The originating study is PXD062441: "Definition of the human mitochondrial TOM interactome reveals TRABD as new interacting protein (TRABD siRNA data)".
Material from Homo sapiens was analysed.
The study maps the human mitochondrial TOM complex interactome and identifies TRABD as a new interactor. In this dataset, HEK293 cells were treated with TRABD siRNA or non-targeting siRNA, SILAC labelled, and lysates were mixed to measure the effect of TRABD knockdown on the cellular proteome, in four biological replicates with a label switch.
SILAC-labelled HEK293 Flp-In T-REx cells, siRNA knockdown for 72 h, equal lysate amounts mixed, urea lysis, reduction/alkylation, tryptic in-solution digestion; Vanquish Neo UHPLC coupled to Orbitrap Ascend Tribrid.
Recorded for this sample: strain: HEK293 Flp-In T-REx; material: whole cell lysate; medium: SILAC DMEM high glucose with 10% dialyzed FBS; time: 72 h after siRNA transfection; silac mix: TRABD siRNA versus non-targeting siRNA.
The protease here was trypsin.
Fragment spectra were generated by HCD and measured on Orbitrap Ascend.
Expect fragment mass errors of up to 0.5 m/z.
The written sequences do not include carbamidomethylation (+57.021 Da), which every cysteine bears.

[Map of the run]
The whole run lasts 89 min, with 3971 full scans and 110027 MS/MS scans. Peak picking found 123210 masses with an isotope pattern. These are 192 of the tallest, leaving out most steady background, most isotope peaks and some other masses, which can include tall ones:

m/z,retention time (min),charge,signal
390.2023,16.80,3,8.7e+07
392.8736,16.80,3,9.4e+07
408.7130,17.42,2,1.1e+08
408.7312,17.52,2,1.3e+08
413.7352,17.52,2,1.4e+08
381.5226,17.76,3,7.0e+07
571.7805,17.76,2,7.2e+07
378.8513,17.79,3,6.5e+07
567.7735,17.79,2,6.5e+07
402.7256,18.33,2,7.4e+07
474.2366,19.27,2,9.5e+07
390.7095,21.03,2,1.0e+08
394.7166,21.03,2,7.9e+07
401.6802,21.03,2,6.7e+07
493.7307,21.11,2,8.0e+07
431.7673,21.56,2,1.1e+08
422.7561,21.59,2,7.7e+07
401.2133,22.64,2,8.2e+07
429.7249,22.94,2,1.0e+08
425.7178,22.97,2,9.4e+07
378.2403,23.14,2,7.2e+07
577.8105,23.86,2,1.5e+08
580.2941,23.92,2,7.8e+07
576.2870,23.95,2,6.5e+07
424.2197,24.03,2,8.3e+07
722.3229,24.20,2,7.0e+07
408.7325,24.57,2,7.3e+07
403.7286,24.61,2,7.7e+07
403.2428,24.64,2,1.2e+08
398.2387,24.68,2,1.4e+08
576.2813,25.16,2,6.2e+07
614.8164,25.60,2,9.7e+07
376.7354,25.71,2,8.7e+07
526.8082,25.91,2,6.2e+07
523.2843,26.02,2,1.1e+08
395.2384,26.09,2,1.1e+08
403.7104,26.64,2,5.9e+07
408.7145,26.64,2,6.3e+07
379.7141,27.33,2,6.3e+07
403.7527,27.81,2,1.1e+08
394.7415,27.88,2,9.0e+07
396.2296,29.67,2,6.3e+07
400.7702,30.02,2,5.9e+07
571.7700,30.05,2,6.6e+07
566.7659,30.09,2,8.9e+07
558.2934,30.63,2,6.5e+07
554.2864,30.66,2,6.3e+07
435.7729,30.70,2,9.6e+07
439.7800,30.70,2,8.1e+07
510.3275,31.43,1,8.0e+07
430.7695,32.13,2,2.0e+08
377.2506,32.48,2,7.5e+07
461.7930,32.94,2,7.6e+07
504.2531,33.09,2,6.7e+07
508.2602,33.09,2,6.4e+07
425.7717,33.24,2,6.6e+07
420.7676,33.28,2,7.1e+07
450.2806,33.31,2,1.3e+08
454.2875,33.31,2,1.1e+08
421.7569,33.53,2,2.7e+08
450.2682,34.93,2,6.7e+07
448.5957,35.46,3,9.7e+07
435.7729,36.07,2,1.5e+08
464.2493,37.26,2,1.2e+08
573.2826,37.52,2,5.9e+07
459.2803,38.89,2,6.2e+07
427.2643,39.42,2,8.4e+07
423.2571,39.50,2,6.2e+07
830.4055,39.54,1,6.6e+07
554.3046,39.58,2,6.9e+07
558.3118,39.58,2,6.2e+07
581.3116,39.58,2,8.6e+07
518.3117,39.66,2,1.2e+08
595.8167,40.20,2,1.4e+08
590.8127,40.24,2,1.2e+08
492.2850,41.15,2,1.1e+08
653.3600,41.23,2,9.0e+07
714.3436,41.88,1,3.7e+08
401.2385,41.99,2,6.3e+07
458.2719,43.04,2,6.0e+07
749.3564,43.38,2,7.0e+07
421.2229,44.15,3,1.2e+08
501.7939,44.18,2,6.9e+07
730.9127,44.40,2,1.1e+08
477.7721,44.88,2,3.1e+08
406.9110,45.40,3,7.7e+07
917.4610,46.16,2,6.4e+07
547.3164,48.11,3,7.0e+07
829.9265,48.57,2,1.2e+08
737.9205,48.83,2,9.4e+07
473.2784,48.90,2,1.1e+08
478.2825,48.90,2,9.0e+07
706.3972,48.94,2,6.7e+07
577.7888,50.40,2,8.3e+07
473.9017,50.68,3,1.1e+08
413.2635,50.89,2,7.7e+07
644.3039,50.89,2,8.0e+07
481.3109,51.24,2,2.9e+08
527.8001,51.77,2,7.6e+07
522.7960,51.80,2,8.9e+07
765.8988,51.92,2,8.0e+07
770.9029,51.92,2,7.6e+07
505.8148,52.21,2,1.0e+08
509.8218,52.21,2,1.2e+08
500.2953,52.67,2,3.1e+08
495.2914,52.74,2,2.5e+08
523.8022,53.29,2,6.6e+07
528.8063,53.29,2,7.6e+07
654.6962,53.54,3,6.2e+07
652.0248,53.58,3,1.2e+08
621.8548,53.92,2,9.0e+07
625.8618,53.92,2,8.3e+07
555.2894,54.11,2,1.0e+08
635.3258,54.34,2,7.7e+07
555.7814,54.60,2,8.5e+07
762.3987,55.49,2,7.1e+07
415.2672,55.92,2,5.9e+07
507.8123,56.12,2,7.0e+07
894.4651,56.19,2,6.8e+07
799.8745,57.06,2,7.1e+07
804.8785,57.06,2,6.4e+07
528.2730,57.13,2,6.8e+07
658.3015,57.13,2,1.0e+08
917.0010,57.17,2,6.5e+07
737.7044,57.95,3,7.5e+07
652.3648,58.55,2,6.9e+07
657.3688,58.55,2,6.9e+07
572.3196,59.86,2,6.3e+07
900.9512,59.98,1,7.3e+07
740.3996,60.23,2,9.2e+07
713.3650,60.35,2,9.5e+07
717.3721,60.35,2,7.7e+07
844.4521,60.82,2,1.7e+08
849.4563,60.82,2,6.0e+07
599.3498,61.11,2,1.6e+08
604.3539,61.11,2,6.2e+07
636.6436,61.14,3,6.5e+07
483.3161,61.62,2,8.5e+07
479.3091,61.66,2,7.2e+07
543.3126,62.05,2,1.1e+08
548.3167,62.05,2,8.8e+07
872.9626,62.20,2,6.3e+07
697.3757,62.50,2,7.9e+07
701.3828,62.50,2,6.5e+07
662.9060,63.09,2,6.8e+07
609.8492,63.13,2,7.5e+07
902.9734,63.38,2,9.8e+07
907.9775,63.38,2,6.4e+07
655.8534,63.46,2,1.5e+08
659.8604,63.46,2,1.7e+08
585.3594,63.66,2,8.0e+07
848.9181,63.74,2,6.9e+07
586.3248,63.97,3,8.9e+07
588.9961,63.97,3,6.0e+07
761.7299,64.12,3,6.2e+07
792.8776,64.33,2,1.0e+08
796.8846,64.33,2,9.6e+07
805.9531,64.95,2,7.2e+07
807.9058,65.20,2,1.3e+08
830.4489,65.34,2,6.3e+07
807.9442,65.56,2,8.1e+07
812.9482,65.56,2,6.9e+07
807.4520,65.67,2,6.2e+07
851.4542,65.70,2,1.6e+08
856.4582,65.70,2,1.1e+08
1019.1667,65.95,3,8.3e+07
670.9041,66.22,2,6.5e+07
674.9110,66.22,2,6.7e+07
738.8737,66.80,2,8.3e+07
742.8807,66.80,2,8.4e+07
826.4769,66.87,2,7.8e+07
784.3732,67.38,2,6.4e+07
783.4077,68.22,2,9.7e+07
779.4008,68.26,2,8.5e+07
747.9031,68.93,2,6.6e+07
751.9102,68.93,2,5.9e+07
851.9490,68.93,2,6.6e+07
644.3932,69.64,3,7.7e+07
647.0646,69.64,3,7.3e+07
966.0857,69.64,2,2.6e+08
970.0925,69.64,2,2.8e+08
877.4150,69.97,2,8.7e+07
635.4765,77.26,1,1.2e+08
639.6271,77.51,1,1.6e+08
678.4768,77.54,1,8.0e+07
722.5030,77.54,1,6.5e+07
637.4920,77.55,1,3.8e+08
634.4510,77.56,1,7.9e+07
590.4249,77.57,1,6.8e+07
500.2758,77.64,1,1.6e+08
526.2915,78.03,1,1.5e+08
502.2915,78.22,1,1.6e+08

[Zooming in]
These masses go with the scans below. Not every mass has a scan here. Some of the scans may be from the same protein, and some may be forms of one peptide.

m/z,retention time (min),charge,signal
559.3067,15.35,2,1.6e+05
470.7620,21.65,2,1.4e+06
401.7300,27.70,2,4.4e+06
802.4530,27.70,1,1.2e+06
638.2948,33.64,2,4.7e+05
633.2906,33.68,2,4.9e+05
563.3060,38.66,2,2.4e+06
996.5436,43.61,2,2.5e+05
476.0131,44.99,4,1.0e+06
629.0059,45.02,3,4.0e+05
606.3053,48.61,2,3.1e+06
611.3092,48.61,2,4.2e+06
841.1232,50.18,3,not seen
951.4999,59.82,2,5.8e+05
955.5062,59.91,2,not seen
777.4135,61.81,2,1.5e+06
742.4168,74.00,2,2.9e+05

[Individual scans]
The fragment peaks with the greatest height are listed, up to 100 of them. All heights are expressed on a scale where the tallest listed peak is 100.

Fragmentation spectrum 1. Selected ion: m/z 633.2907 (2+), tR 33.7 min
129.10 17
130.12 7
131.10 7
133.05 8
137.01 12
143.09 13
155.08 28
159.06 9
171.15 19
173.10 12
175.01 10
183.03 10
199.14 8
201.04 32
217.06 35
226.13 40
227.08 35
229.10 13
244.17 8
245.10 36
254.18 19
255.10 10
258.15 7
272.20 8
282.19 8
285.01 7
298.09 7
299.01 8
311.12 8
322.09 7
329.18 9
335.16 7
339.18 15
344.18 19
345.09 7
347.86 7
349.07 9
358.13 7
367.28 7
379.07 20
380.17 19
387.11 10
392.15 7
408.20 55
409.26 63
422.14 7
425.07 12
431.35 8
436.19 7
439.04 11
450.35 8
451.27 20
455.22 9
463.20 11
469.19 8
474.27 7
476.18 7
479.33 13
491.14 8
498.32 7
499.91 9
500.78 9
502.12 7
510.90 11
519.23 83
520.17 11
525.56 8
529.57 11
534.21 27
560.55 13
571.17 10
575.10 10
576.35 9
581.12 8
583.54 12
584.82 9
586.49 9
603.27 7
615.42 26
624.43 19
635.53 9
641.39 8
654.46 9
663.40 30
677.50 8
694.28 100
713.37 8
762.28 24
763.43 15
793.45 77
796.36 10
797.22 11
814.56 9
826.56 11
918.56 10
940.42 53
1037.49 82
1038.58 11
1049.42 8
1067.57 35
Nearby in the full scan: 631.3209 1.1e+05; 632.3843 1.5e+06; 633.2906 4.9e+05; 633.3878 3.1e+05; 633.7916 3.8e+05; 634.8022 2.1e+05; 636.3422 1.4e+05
Match: VEPFVCAQCR
Match probability: 99%
Alternatives: none close
From: Transcriptional repressor p66-beta (GATAD2B, Q8WXI9)
Explained peaks: y1 (175.01); y2 (335.16); y3 (463.20); y4 (534.21); y5 (694.28); y6 (793.45); y7 (940.42); y8 (1037.49); y8++ (519.23); b2 (229.10); b4-H2O (455.22); a2 (201.04); a3 (298.09); parent-H2O++ (624.43); y8 isotope (1038.58)

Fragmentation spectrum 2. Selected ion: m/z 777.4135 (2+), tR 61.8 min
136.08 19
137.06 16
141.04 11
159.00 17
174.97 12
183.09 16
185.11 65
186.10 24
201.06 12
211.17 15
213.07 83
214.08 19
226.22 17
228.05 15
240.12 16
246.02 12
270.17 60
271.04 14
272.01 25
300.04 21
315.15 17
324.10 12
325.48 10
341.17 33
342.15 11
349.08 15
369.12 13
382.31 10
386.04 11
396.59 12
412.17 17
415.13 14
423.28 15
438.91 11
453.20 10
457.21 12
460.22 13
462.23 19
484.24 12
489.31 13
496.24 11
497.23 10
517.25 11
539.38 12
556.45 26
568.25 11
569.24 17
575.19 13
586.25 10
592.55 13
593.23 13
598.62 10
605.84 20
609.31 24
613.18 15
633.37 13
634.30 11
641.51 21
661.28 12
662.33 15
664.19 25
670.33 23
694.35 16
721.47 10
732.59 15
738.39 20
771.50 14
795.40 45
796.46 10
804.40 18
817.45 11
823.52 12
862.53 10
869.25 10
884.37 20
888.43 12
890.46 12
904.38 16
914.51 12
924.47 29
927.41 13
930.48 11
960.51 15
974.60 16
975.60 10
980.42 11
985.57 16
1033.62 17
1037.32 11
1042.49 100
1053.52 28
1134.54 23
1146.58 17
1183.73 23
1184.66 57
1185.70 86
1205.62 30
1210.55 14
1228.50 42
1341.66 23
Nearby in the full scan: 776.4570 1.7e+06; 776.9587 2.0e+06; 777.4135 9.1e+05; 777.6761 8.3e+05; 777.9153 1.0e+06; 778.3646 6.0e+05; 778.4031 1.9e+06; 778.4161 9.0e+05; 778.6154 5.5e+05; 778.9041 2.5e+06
Match: LVIWGTDVNVAACK[+8.0142]
Match probability: 99%
Alternatives: none close
From: DNA replication licensing factor MCM4 (MCM4, P33991)
Explained peaks: y2 (315.15); y3 (386.04); y4 (457.21); y8 (884.37); y9 (985.57); y10 (1042.49); y11 (1228.50); y12 (1341.66); b2 (213.07); b5 (569.24); y3-NH3 (369.12); y11-H2O (1210.55); b9-H2O (980.42); a2 (185.11); a4 (484.24); y6 or b6 (670.33); immonium W (159.00)

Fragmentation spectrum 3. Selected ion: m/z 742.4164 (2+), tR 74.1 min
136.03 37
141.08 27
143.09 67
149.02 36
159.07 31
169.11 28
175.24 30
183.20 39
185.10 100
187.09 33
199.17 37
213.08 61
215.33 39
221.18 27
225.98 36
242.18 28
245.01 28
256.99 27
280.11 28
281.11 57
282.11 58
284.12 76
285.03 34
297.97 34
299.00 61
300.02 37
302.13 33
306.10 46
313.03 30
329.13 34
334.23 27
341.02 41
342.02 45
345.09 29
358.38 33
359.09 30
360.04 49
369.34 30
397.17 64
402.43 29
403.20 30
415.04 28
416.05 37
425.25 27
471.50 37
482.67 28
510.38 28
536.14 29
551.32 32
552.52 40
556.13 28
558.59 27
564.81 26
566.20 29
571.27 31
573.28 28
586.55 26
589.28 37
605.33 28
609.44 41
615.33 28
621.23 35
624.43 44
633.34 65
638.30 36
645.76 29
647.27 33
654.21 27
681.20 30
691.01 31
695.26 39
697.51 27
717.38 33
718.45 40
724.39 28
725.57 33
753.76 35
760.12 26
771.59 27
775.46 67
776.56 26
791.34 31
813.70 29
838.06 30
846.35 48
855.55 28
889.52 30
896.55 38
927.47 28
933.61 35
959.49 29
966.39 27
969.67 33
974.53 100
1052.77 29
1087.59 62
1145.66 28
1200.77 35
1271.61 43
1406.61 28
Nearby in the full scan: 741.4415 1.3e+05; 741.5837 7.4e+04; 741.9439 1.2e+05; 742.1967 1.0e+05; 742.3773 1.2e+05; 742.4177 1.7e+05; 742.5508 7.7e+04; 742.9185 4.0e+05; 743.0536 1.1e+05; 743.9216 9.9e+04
Match: VLALIQAWADAFR[+10.0083]
Match probability: 99%
Alternatives: none close
From: TOM1-like protein 2 (TOM1L2, Q6ZVM7)
Explained peaks: y3 (403.20); y5 (589.28); y6 (775.46); y7 (846.35); y8 (974.53); y9 (1087.59); y10 (1200.77); y11 (1271.61); b2 (213.08); b3 (284.12); b4 (397.17); b5 (510.38); b6 (638.30); b9 (966.39); y1 or a2 (185.10); immonium W (159.07); y6 isotope (776.56)

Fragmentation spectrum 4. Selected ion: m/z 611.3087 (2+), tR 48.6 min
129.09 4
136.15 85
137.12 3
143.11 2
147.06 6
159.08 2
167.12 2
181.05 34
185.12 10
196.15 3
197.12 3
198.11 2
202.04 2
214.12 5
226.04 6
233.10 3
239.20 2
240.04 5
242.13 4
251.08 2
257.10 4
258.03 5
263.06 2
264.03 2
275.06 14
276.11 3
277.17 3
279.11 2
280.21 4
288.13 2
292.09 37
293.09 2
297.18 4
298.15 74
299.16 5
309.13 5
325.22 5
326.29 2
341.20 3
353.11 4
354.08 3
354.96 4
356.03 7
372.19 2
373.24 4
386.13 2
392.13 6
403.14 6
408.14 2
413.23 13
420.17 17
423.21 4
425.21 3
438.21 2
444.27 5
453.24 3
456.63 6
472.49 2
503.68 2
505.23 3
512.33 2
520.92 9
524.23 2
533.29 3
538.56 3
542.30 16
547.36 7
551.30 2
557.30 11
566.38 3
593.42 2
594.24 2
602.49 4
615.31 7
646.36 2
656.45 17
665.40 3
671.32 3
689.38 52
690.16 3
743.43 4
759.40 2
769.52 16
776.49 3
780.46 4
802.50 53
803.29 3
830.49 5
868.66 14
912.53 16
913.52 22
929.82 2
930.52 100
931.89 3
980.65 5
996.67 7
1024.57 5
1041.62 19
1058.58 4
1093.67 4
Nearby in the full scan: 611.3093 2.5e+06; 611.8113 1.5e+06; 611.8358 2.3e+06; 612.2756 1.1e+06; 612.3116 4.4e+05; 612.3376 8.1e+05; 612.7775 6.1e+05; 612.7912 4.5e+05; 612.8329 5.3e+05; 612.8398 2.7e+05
Match: YQQLFEDIR[+10.0083]
Match probability: 99%
Alternatives: none close
From: DNA replication licensing factor MCM4 (MCM4, P33991)
Explained peaks: y1 (185.12); y2 (298.15); y3 (413.23); y4 (542.30); y5 (689.38); y6 (802.50); y7 (930.52); y8 (1058.58); b2 (292.09); b3 (420.17); b4 (533.29); y1-H2O (167.12); y2-H2O (280.21); y4-H2O (524.23); y5-H2O (671.32); y7-H2O (912.53); y7-NH3 (913.52); y8-H2O++ (520.92); b2-NH3 (275.06); b3-NH3 (403.14); a3 (392.13)

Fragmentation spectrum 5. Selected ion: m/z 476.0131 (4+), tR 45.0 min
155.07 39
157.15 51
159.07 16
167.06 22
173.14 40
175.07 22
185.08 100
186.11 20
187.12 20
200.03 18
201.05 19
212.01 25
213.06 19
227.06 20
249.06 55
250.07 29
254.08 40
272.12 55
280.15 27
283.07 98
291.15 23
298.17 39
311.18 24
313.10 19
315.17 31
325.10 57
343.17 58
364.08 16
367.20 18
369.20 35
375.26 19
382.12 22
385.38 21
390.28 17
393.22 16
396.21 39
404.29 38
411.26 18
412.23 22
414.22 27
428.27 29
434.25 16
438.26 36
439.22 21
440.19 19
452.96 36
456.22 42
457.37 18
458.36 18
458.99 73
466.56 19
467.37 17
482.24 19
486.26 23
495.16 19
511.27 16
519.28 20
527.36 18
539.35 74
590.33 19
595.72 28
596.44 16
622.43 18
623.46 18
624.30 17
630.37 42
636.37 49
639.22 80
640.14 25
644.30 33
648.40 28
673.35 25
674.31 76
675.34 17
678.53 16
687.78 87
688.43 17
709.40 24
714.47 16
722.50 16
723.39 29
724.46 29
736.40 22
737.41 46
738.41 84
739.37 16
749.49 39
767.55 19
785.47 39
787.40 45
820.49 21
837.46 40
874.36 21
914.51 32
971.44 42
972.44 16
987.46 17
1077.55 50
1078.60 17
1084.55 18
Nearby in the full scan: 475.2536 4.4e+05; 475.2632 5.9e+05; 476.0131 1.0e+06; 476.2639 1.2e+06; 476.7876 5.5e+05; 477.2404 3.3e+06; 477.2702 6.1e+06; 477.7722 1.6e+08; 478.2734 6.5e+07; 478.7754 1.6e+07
Match: LASALAPSIYEHEDIK[+8.0142]K[+8.0142]
Match probability: 99%
Alternatives: none close
From: DNA replication licensing factor MCM4 (MCM4, P33991)
Explained peaks: y1 (155.07); y2 (291.15); y3 (404.29); y4 (519.28); y5 (648.40); y6 (785.47); y6++ (393.22); y7 (914.51); y8 (1077.55); y8++ (539.35); y9++ (595.72); y10++ (639.22); y11++ (687.78); y11+++ (458.99); y12++ (723.39); b2 (185.08); b3 (272.12); b4 (343.17); b5 (456.22); b6 (527.36); b10 (987.46); b14++ (749.49); b2-H2O (167.06); b3-H2O (254.08); b5-H2O (438.26); a2 (157.15); a5 (428.27); b5 isotope (457.37); y8 isotope (1078.60)

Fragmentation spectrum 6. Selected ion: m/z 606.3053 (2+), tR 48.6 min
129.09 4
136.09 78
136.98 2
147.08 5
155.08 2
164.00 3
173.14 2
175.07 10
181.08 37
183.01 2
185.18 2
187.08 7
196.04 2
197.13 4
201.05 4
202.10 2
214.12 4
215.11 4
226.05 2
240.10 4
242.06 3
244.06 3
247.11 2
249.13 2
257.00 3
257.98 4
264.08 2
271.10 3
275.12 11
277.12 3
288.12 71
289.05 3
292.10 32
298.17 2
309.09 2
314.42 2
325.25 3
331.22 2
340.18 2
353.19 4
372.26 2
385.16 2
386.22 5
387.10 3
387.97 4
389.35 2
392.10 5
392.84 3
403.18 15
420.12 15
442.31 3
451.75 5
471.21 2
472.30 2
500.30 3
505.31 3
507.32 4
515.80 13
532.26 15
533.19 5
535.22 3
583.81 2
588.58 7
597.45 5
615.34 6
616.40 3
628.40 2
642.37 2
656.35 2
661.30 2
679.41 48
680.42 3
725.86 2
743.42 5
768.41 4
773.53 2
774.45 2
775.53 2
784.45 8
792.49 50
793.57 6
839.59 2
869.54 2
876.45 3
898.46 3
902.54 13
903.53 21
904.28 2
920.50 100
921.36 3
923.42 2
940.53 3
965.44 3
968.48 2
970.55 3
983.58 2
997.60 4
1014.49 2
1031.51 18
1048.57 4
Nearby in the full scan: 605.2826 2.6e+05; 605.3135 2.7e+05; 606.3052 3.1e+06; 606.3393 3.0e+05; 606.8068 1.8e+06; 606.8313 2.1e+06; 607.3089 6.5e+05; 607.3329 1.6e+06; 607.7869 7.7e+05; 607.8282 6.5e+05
Against scan 4, this peptide measures about 10.01 Da lighter. The peaks in common include scan 4's b2 and b3. Moved by the same mass: that scan's y1 to 175.07, y2 to 288.12, y3 to 403.18, y4 to 532.26, y5 to 679.41.
Match: YQQLFEDIR
Match probability: 99%
Alternatives: none close
From: DNA replication licensing factor MCM4 (MCM4, P33991)
Explained peaks: y1 (175.07); y2 (288.12); y3 (403.18); y4 (532.26); y5 (679.41); y6 (792.49); y7 (920.50); y8 (1048.57); b2 (292.10); b3 (420.12); y2-NH3 (271.10); y3-H2O (385.16); y5-H2O (661.30); y7-H2O (902.54); y7-NH3 (903.53); y8-NH3 (1031.51); y8-H2O++ (515.80); b2-NH3 (275.12); a2 (264.08); a3 (392.10); y6 isotope (793.57); y7 isotope (921.36)

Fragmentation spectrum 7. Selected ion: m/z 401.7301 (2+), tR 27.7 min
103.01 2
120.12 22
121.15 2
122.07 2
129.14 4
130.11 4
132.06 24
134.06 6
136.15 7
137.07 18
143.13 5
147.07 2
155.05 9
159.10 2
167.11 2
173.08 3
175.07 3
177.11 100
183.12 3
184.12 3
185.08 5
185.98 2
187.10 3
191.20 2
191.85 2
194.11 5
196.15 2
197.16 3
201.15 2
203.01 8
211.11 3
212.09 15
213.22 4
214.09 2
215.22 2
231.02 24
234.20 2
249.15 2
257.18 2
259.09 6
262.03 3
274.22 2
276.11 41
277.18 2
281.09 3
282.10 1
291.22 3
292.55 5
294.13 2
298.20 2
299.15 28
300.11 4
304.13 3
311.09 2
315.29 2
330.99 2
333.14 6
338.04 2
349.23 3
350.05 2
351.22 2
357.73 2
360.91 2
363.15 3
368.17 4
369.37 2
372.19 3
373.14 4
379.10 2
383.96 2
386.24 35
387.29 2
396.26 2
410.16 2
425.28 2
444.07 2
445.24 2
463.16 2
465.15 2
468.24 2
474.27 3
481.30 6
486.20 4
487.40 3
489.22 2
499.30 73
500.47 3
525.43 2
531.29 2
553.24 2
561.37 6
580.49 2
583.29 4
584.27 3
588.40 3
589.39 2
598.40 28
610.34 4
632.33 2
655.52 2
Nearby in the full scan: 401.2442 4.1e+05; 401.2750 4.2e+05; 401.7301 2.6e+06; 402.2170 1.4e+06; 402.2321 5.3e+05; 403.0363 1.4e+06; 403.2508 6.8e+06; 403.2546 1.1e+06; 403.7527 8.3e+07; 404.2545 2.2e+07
Match: FGVLGSSK[+8.0142]
Match probability: 99%
Alternatives: none close
From: 1-acyl-sn-glycerol-3-phosphate acyltransferase gamma (AGPAT3, Q9NRZ7)
Explained peaks: y1 (155.05); y4 (386.24); y5 (499.30); y6 (598.40); b3 (304.13); b5 (474.27); b6 (561.37); y1-H2O (137.07); y5-H2O (481.30); b2-H2O (187.10); a2 (177.11); a3 (276.11); y4 isotope (387.29); y5 isotope (500.47)

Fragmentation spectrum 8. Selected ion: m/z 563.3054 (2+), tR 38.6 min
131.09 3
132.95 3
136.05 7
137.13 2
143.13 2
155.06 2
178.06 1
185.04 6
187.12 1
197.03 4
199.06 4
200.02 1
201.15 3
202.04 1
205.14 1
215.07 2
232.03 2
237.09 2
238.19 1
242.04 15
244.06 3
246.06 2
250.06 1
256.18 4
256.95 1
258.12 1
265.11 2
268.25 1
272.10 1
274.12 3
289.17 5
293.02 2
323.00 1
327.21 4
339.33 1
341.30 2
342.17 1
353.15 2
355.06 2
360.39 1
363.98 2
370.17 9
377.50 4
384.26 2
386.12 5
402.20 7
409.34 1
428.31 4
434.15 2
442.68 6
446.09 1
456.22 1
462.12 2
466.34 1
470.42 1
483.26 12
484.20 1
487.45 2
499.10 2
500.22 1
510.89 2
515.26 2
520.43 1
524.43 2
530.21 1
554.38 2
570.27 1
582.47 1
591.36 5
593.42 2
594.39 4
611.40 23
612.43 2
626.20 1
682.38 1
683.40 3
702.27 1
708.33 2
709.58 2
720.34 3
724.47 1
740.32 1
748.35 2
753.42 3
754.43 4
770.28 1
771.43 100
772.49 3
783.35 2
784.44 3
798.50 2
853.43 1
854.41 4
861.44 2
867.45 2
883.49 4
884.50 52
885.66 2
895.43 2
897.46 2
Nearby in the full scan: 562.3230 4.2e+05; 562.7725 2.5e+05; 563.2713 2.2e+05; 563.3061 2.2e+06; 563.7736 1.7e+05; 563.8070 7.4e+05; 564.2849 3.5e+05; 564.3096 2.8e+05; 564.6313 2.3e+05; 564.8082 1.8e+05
Match: AGIICQLNAR[+10.0083]
Match probability: 99%
Alternatives: none close
From: DNA replication licensing factor MCM4 (MCM4, P33991)
Explained peaks: y1 (185.04); y2 (256.18); y3 (370.17); y4 (483.26); y5 (611.40); y6 (771.43); y7 (884.50); y7++ (442.68); b3 (242.04); y5-NH3 (594.39); y6-NH3 (754.43); a4 (327.21); y4 isotope (484.20); y5 isotope (612.43); y6 isotope (772.49); y7 isotope (885.66)

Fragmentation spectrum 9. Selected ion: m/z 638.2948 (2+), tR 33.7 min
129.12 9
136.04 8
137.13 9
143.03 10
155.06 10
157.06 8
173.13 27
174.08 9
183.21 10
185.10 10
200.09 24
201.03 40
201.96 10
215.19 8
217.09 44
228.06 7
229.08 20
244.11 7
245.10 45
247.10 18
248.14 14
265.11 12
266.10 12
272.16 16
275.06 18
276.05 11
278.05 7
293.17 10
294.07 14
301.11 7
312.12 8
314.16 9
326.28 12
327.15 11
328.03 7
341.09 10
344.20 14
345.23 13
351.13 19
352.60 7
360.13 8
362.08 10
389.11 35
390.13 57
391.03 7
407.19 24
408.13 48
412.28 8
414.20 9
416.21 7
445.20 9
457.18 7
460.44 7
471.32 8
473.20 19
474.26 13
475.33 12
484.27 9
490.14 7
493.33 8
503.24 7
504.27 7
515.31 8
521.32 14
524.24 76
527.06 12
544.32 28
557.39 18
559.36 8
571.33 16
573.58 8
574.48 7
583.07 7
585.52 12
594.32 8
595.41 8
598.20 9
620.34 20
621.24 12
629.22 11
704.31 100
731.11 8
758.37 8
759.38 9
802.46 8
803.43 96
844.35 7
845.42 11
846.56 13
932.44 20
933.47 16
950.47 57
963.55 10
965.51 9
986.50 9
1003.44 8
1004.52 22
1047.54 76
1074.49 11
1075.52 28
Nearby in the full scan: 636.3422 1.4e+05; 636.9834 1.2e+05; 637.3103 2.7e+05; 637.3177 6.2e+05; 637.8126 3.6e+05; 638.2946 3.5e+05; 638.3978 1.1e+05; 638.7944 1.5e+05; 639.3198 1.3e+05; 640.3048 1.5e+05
Compared with scan 1, this peptide measures about 10.01 Da heavier. Recurring here: scan 1's b2. Shifted by that mass: scan 1's y1 to 185.10, y2 to 345.23, y4 to 544.32, y5 to 704.31, y6 to 803.43.
Match: VEPFVCAQCR[+10.0083]
Match probability: 99%
Alternatives: none close
From: Transcriptional repressor p66-beta (GATAD2B, Q8WXI9)
Explained peaks: y1 (185.10); y2 (345.23); y4 (544.32); y5 (704.31); y5++ (352.60); y6 (803.43); y7 (950.47); y8 (1047.54); y8++ (524.24); b2 (229.08); b3 (326.28); b9-NH3 (1074.49); a2 (201.03); a4 (445.20); y3 or b4 (473.20)

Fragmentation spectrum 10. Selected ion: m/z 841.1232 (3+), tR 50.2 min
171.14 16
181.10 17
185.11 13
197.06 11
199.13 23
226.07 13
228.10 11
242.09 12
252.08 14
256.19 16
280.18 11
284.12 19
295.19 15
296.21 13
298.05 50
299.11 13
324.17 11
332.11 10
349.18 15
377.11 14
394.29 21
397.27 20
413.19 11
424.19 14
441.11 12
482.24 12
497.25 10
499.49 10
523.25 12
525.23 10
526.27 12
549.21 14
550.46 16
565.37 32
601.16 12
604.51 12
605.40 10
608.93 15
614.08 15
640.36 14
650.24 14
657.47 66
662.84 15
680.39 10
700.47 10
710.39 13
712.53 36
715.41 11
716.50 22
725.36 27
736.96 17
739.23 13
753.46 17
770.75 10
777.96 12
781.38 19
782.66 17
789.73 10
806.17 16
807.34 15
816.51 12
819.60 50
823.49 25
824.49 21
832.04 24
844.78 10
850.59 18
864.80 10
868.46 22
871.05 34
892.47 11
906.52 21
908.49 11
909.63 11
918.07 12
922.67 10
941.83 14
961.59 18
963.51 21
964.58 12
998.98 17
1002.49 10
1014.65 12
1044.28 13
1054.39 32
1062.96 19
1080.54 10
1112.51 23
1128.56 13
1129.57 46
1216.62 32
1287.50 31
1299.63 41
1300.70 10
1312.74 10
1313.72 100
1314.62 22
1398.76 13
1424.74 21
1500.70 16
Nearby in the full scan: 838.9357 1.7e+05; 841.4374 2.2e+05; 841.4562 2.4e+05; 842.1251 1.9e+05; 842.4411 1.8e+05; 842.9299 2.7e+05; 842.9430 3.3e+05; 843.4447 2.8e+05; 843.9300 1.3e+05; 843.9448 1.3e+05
Match: TPVVQNAASIVQPSPAHVGQQGLSK[+8.0142]
Match probability: 99%
Alternatives: none close
From: Transcriptional repressor p66-beta (GATAD2B, Q8WXI9)
Explained peaks: y2 (242.09); y7 (725.36); y8 (824.49); y9 (961.59); y11 (1129.57); y11++ (565.37); y12 (1216.62); y12++ (608.93); y13 (1313.72); y13++ (657.47); y17++ (871.05); y18++ (906.52); y20++ (998.98); y21++ (1062.96); b2 (199.13); b3 (298.05); b4 (397.27); b5 (525.23); b7 (710.39); b8 (781.38); b9 (868.46); b11 (1080.54); y5-NH3 (523.25); y14-NH3 (1424.74); y14-H2O++ (712.53); b2-H2O (181.10); b3-H2O (280.18); b10-H2O (963.51); a2 (171.14); a5 (497.25); a8 (753.46); y22++ or y11-NH3 (1112.51); b10-H2O isotope (964.58); y13 isotope (1314.62)

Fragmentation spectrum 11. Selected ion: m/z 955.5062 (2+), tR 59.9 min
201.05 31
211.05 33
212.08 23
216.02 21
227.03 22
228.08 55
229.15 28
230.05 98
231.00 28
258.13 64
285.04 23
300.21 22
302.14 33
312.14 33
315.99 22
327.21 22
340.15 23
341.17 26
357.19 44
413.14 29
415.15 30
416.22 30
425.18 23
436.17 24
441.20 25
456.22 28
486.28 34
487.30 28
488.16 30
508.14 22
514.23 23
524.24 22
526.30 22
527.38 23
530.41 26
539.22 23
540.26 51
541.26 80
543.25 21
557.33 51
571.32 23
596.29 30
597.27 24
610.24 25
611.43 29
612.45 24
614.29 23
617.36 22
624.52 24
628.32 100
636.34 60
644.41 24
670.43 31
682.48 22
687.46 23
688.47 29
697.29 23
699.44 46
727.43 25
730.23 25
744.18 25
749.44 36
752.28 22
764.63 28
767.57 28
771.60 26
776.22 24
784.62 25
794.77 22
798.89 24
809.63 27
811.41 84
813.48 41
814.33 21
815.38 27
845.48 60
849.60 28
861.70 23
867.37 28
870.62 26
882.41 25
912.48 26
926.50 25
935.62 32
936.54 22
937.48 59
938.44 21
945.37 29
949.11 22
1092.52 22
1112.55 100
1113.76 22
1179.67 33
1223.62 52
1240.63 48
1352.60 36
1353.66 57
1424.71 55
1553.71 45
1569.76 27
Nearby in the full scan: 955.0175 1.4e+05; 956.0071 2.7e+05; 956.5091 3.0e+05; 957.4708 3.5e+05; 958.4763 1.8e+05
Match: VQLDTIQGELNAPTQFK[+8.0142]
Match probability: 99%
Alternatives: none close
From: Nucleoporin p54 (NUP54, Q7Z3B4)
Explained peaks: y2 (302.14); y5 (628.32); y6 (699.44); y7 (813.48); y8 (926.50); y10 (1112.55); y11 (1240.63); y12 (1353.66); y14 (1569.76); b2 (228.08); b3 (341.17); b4 (456.22); b5 (557.33); b6 (670.43); y4-NH3 (514.23); b2-NH3 (211.05); b5-H2O (539.22); b5-NH3 (540.26); y7 isotope (814.33)

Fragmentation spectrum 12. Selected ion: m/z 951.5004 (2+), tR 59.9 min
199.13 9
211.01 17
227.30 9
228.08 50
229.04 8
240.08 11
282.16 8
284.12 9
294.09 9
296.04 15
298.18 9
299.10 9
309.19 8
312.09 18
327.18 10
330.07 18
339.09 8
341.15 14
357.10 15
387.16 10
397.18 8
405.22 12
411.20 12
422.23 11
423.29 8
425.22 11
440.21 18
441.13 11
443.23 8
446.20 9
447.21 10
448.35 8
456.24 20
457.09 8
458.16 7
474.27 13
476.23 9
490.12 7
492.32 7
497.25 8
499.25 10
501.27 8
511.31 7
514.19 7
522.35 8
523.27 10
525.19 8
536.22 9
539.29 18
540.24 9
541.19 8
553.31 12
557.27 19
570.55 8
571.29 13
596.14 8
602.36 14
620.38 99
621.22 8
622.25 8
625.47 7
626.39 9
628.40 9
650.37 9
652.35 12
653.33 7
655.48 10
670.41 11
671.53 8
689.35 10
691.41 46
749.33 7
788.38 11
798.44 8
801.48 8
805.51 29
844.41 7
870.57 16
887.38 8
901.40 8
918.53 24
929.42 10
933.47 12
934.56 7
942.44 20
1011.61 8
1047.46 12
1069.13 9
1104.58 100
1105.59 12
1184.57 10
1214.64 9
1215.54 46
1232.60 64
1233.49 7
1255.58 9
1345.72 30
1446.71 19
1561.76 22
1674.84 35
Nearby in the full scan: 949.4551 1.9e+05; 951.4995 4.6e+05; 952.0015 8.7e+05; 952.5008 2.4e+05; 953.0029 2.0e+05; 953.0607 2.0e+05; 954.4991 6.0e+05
Compared with scan 11, the neutral mass is about 8.01 Da lighter. Recurring here: that scan's b2, b3, b4, b5 and b6. Shifted by that mass: that scan's y2 to 294.09, y5 to 620.38, y6 to 691.41, y7 to 805.51, y8 to 918.53.
Match: VQLDTIQGELNAPTQFK
Match probability: 99%
Alternatives: none close
From: Nucleoporin p54 (NUP54, Q7Z3B4)
Explained peaks: y2 (294.09); y3 (422.23); y4 (523.27); y5 (620.38); y6 (691.41); y7 (805.51); y8 (918.53); y9 (1047.46); y10 (1104.58); y11 (1232.60); y12 (1345.72); y13 (1446.71); y14 (1561.76); y15 (1674.84); b2 (228.08); b3 (341.15); b4 (456.24); b5 (557.27); b6 (670.41); b7 (798.44); y3-NH3 (405.22); y5-H2O (602.36); y7-NH3 (788.38); y8-NH3 (901.40); y11-H2O (1214.64); y11-NH3 (1215.54); b2-NH3 (211.01); b5-H2O (539.29); b6-H2O (652.35); parent-H2O++ (942.44); b4 isotope (457.09); y5 isotope (621.22); y10 isotope (1105.59); y11 isotope (1233.49)

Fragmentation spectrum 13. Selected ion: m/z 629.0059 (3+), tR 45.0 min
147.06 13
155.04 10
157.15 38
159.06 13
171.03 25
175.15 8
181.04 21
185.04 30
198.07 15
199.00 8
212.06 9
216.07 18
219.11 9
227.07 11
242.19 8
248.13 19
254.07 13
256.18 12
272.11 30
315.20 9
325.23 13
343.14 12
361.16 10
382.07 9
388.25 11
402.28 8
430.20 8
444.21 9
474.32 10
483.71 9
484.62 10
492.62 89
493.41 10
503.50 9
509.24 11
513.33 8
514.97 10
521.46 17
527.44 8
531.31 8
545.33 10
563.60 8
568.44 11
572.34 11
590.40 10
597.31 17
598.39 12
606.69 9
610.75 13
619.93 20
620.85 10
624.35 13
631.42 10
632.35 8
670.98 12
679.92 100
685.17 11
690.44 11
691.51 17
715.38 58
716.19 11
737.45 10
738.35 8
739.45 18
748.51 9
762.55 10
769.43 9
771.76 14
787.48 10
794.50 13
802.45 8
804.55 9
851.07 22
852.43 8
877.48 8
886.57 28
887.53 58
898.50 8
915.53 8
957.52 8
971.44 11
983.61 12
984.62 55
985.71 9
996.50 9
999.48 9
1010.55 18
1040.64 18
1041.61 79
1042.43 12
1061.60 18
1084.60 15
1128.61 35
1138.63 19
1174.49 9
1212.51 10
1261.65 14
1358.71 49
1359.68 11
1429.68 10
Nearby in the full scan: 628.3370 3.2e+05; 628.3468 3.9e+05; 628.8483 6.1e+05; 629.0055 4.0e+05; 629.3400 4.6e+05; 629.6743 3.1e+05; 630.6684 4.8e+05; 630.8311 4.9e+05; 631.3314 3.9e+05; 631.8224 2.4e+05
Against scan 5, the neutral mass is about 16.03 Da lighter. The peaks in common include that scan's b2, b3, b4 and b6. Shifted by that mass, divided by the ion's charge: that scan's y3 to 388.25, y6 to 769.43, y7 to 898.50, y8 to 1061.60, y8++ to 531.31.
Match: LASALAPSIYEHEDIKK
Match probability: 99%
Alternatives: none close
From: DNA replication licensing factor MCM4 (MCM4, P33991)
Explained peaks: y1 (147.06); y3 (388.25); y6 (769.43); y7 (898.50); y8 (1061.60); y8++ (531.31); y9 (1174.49); y10 (1261.65); y10++ (631.42); y11 (1358.71); y11++ (679.92); y12 (1429.68); y12++ (715.38); y13++ (771.76); y15++ (851.07); y16++ (886.57); b2 (185.04); b3 (272.11); b4 (343.14); b6 (527.44); b7 (624.35); b3-H2O (254.07); b4-H2O (325.23); a2 (157.15); b6-H2O or y13-H2O+++ (509.24); y11 isotope (1359.68)

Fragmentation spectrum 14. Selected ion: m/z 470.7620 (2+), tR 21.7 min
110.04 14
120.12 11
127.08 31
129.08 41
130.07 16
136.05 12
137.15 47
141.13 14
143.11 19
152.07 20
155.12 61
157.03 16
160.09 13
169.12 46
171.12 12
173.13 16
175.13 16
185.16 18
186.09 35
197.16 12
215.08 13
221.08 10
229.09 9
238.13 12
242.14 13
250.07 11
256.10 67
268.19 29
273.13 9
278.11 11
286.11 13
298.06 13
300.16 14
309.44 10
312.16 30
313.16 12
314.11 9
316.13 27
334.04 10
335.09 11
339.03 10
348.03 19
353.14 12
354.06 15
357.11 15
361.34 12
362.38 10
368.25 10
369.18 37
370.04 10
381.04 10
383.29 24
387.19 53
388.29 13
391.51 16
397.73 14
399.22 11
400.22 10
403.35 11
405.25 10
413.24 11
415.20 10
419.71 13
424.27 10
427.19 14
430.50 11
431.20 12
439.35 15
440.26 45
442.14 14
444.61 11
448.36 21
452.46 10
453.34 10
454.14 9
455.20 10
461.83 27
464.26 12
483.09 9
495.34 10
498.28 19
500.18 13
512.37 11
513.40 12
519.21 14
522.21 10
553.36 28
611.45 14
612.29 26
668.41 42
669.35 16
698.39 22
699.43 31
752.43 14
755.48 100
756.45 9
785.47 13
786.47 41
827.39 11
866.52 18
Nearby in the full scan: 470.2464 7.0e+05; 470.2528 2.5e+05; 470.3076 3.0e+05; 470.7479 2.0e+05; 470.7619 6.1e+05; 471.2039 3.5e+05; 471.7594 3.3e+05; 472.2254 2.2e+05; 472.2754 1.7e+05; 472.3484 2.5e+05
Match: GQSDIAITK[+8.0142]
Match probability: 99%
Alternatives: none close
From: DNA replication licensing factor MCM4 (MCM4, P33991)
Explained peaks: y1 (155.12); y3 (369.18); y4 (440.26); y5 (553.36); y6 (668.41); y7 (755.48); b2 (186.09); b3 (273.13); b8 (786.47); y1-H2O (137.15); y2-H2O (238.13); b2-NH3 (169.12); y2 or b3-NH3 (256.10); parent-H2O++ (461.83); y3 isotope (370.04); y6 isotope (669.35); y7 isotope (756.45)

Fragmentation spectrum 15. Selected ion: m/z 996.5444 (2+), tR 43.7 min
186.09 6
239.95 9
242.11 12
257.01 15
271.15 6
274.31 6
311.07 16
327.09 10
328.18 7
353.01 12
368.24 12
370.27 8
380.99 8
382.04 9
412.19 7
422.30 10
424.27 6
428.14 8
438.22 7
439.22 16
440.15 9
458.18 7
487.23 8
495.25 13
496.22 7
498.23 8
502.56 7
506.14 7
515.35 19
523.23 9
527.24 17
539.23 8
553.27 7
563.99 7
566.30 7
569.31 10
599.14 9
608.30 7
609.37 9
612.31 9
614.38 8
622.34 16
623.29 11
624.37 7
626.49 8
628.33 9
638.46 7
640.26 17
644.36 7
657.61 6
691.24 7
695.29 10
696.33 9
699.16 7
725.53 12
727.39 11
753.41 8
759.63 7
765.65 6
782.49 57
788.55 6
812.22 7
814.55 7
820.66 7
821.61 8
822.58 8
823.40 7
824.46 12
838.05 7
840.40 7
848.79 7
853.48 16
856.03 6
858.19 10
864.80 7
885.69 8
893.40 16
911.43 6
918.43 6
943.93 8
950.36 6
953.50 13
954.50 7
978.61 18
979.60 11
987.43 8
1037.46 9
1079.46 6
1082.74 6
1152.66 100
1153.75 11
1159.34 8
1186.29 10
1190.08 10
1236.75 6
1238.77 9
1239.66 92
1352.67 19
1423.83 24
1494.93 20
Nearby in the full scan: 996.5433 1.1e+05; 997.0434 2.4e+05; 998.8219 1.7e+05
Match: LQQQAALSPTTAPAVSSVSK[+8.0142]
Match probability: 99%
Alternatives: none close
From: Transcriptional repressor p66-beta (GATAD2B, Q8WXI9)
Explained peaks: y4 (428.14); y5 (515.35); y6 (614.38); y8 (782.49); y9 (853.48); y12 (1152.66); y13 (1239.66); y14 (1352.67); y15 (1423.83); y16 (1494.93); b3 (370.27); b4 (498.23); b5 (569.31); b6 (640.26); b7 (753.41); b8 (840.40); b6-H2O (622.34); a6 (612.31); y2 or b2 (242.11); y12 isotope (1153.75)

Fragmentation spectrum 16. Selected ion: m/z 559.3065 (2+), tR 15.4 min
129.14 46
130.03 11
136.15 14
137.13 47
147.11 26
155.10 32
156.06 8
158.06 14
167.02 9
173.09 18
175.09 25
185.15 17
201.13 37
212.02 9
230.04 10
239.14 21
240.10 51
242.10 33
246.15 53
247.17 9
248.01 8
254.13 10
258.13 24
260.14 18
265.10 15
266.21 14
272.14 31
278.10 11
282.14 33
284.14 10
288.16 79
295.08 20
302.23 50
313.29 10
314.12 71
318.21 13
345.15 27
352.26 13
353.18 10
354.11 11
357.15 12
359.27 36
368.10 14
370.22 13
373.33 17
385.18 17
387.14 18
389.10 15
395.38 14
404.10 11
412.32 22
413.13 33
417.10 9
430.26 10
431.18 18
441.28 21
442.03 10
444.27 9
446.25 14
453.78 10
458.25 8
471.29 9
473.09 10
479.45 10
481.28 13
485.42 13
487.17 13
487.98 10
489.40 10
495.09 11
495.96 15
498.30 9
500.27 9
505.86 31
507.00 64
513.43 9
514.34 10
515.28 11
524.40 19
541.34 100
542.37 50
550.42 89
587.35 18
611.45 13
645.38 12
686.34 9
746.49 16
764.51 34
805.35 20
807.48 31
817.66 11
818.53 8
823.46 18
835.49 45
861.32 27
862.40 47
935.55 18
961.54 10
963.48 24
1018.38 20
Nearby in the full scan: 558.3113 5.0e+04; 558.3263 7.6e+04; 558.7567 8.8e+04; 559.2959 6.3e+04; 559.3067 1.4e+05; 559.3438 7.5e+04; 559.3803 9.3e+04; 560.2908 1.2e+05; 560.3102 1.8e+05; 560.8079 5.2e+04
Match: QR[+10.0083]PDLGSAQK[+8.0142]
Match probability: 99%
Alternatives: none close
From: DNA replication licensing factor MCM4 (MCM4, P33991)
Explained peaks: y1 (155.10); y3 (354.11); y4 (441.28); y5 (498.30); y6 (611.45); y8 (823.46); b2 (295.08); b7 (764.51); b8 (835.49); b9 (963.48); y1-H2O (137.13); b2-NH3 (278.10); b4-H2O (489.40); b7-H2O (746.49); parent-H2O++ (550.42)

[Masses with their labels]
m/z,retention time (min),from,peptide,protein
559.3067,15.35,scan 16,QR[+10.0083]PDLGSAQK[+8.0142],MCM4
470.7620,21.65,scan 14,GQSDIAITK[+8.0142],MCM4
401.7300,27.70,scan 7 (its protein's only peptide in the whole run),FGVLGSSK[+8.0142],AGPAT3 (rests on one peptide)
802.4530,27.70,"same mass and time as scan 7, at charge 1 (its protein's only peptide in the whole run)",FGVLGSSK[+8.0142],AGPAT3 (rests on one peptide)
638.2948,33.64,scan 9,VEPFVCAQCR[+10.0083],GATAD2B
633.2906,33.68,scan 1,VEPFVCAQCR,GATAD2B
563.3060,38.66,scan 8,AGIICQLNAR[+10.0083],MCM4
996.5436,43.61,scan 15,LQQQAALSPTTAPAVSSVSK[+8.0142],GATAD2B
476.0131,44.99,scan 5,LASALAPSIYEHEDIK[+8.0142]K[+8.0142],MCM4
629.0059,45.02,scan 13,LASALAPSIYEHEDIKK,MCM4
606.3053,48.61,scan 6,YQQLFEDIR,MCM4
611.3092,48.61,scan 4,YQQLFEDIR[+10.0083],MCM4
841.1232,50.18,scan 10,TPVVQNAASIVQPSPAHVGQQGLSK[+8.0142],GATAD2B
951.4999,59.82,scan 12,VQLDTIQGELNAPTQFK,NUP54
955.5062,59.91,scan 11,VQLDTIQGELNAPTQFK[+8.0142],NUP54
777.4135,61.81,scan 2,LVIWGTDVNVAACK[+8.0142],MCM4
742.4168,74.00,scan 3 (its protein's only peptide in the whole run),VLALIQAWADAFR[+10.0083],TOM1L2 (rests on one peptide)

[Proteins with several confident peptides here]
- Scans 1, 9, 10 and 15: 3 peptides of Transcriptional repressor p66-beta (GATAD2B, Q8WXI9). These scans cover residues 200-224, 415-424 and 479-498 of its 593 residues.
- Scans 2, 4, 5, 6, 8, 13, 14 and 16: 6 peptides of DNA replication licensing factor MCM4 (MCM4, P33991). These scans cover residues 114-123, 150-163, 462-478, 601-610 and 820-837 of its 863 residues.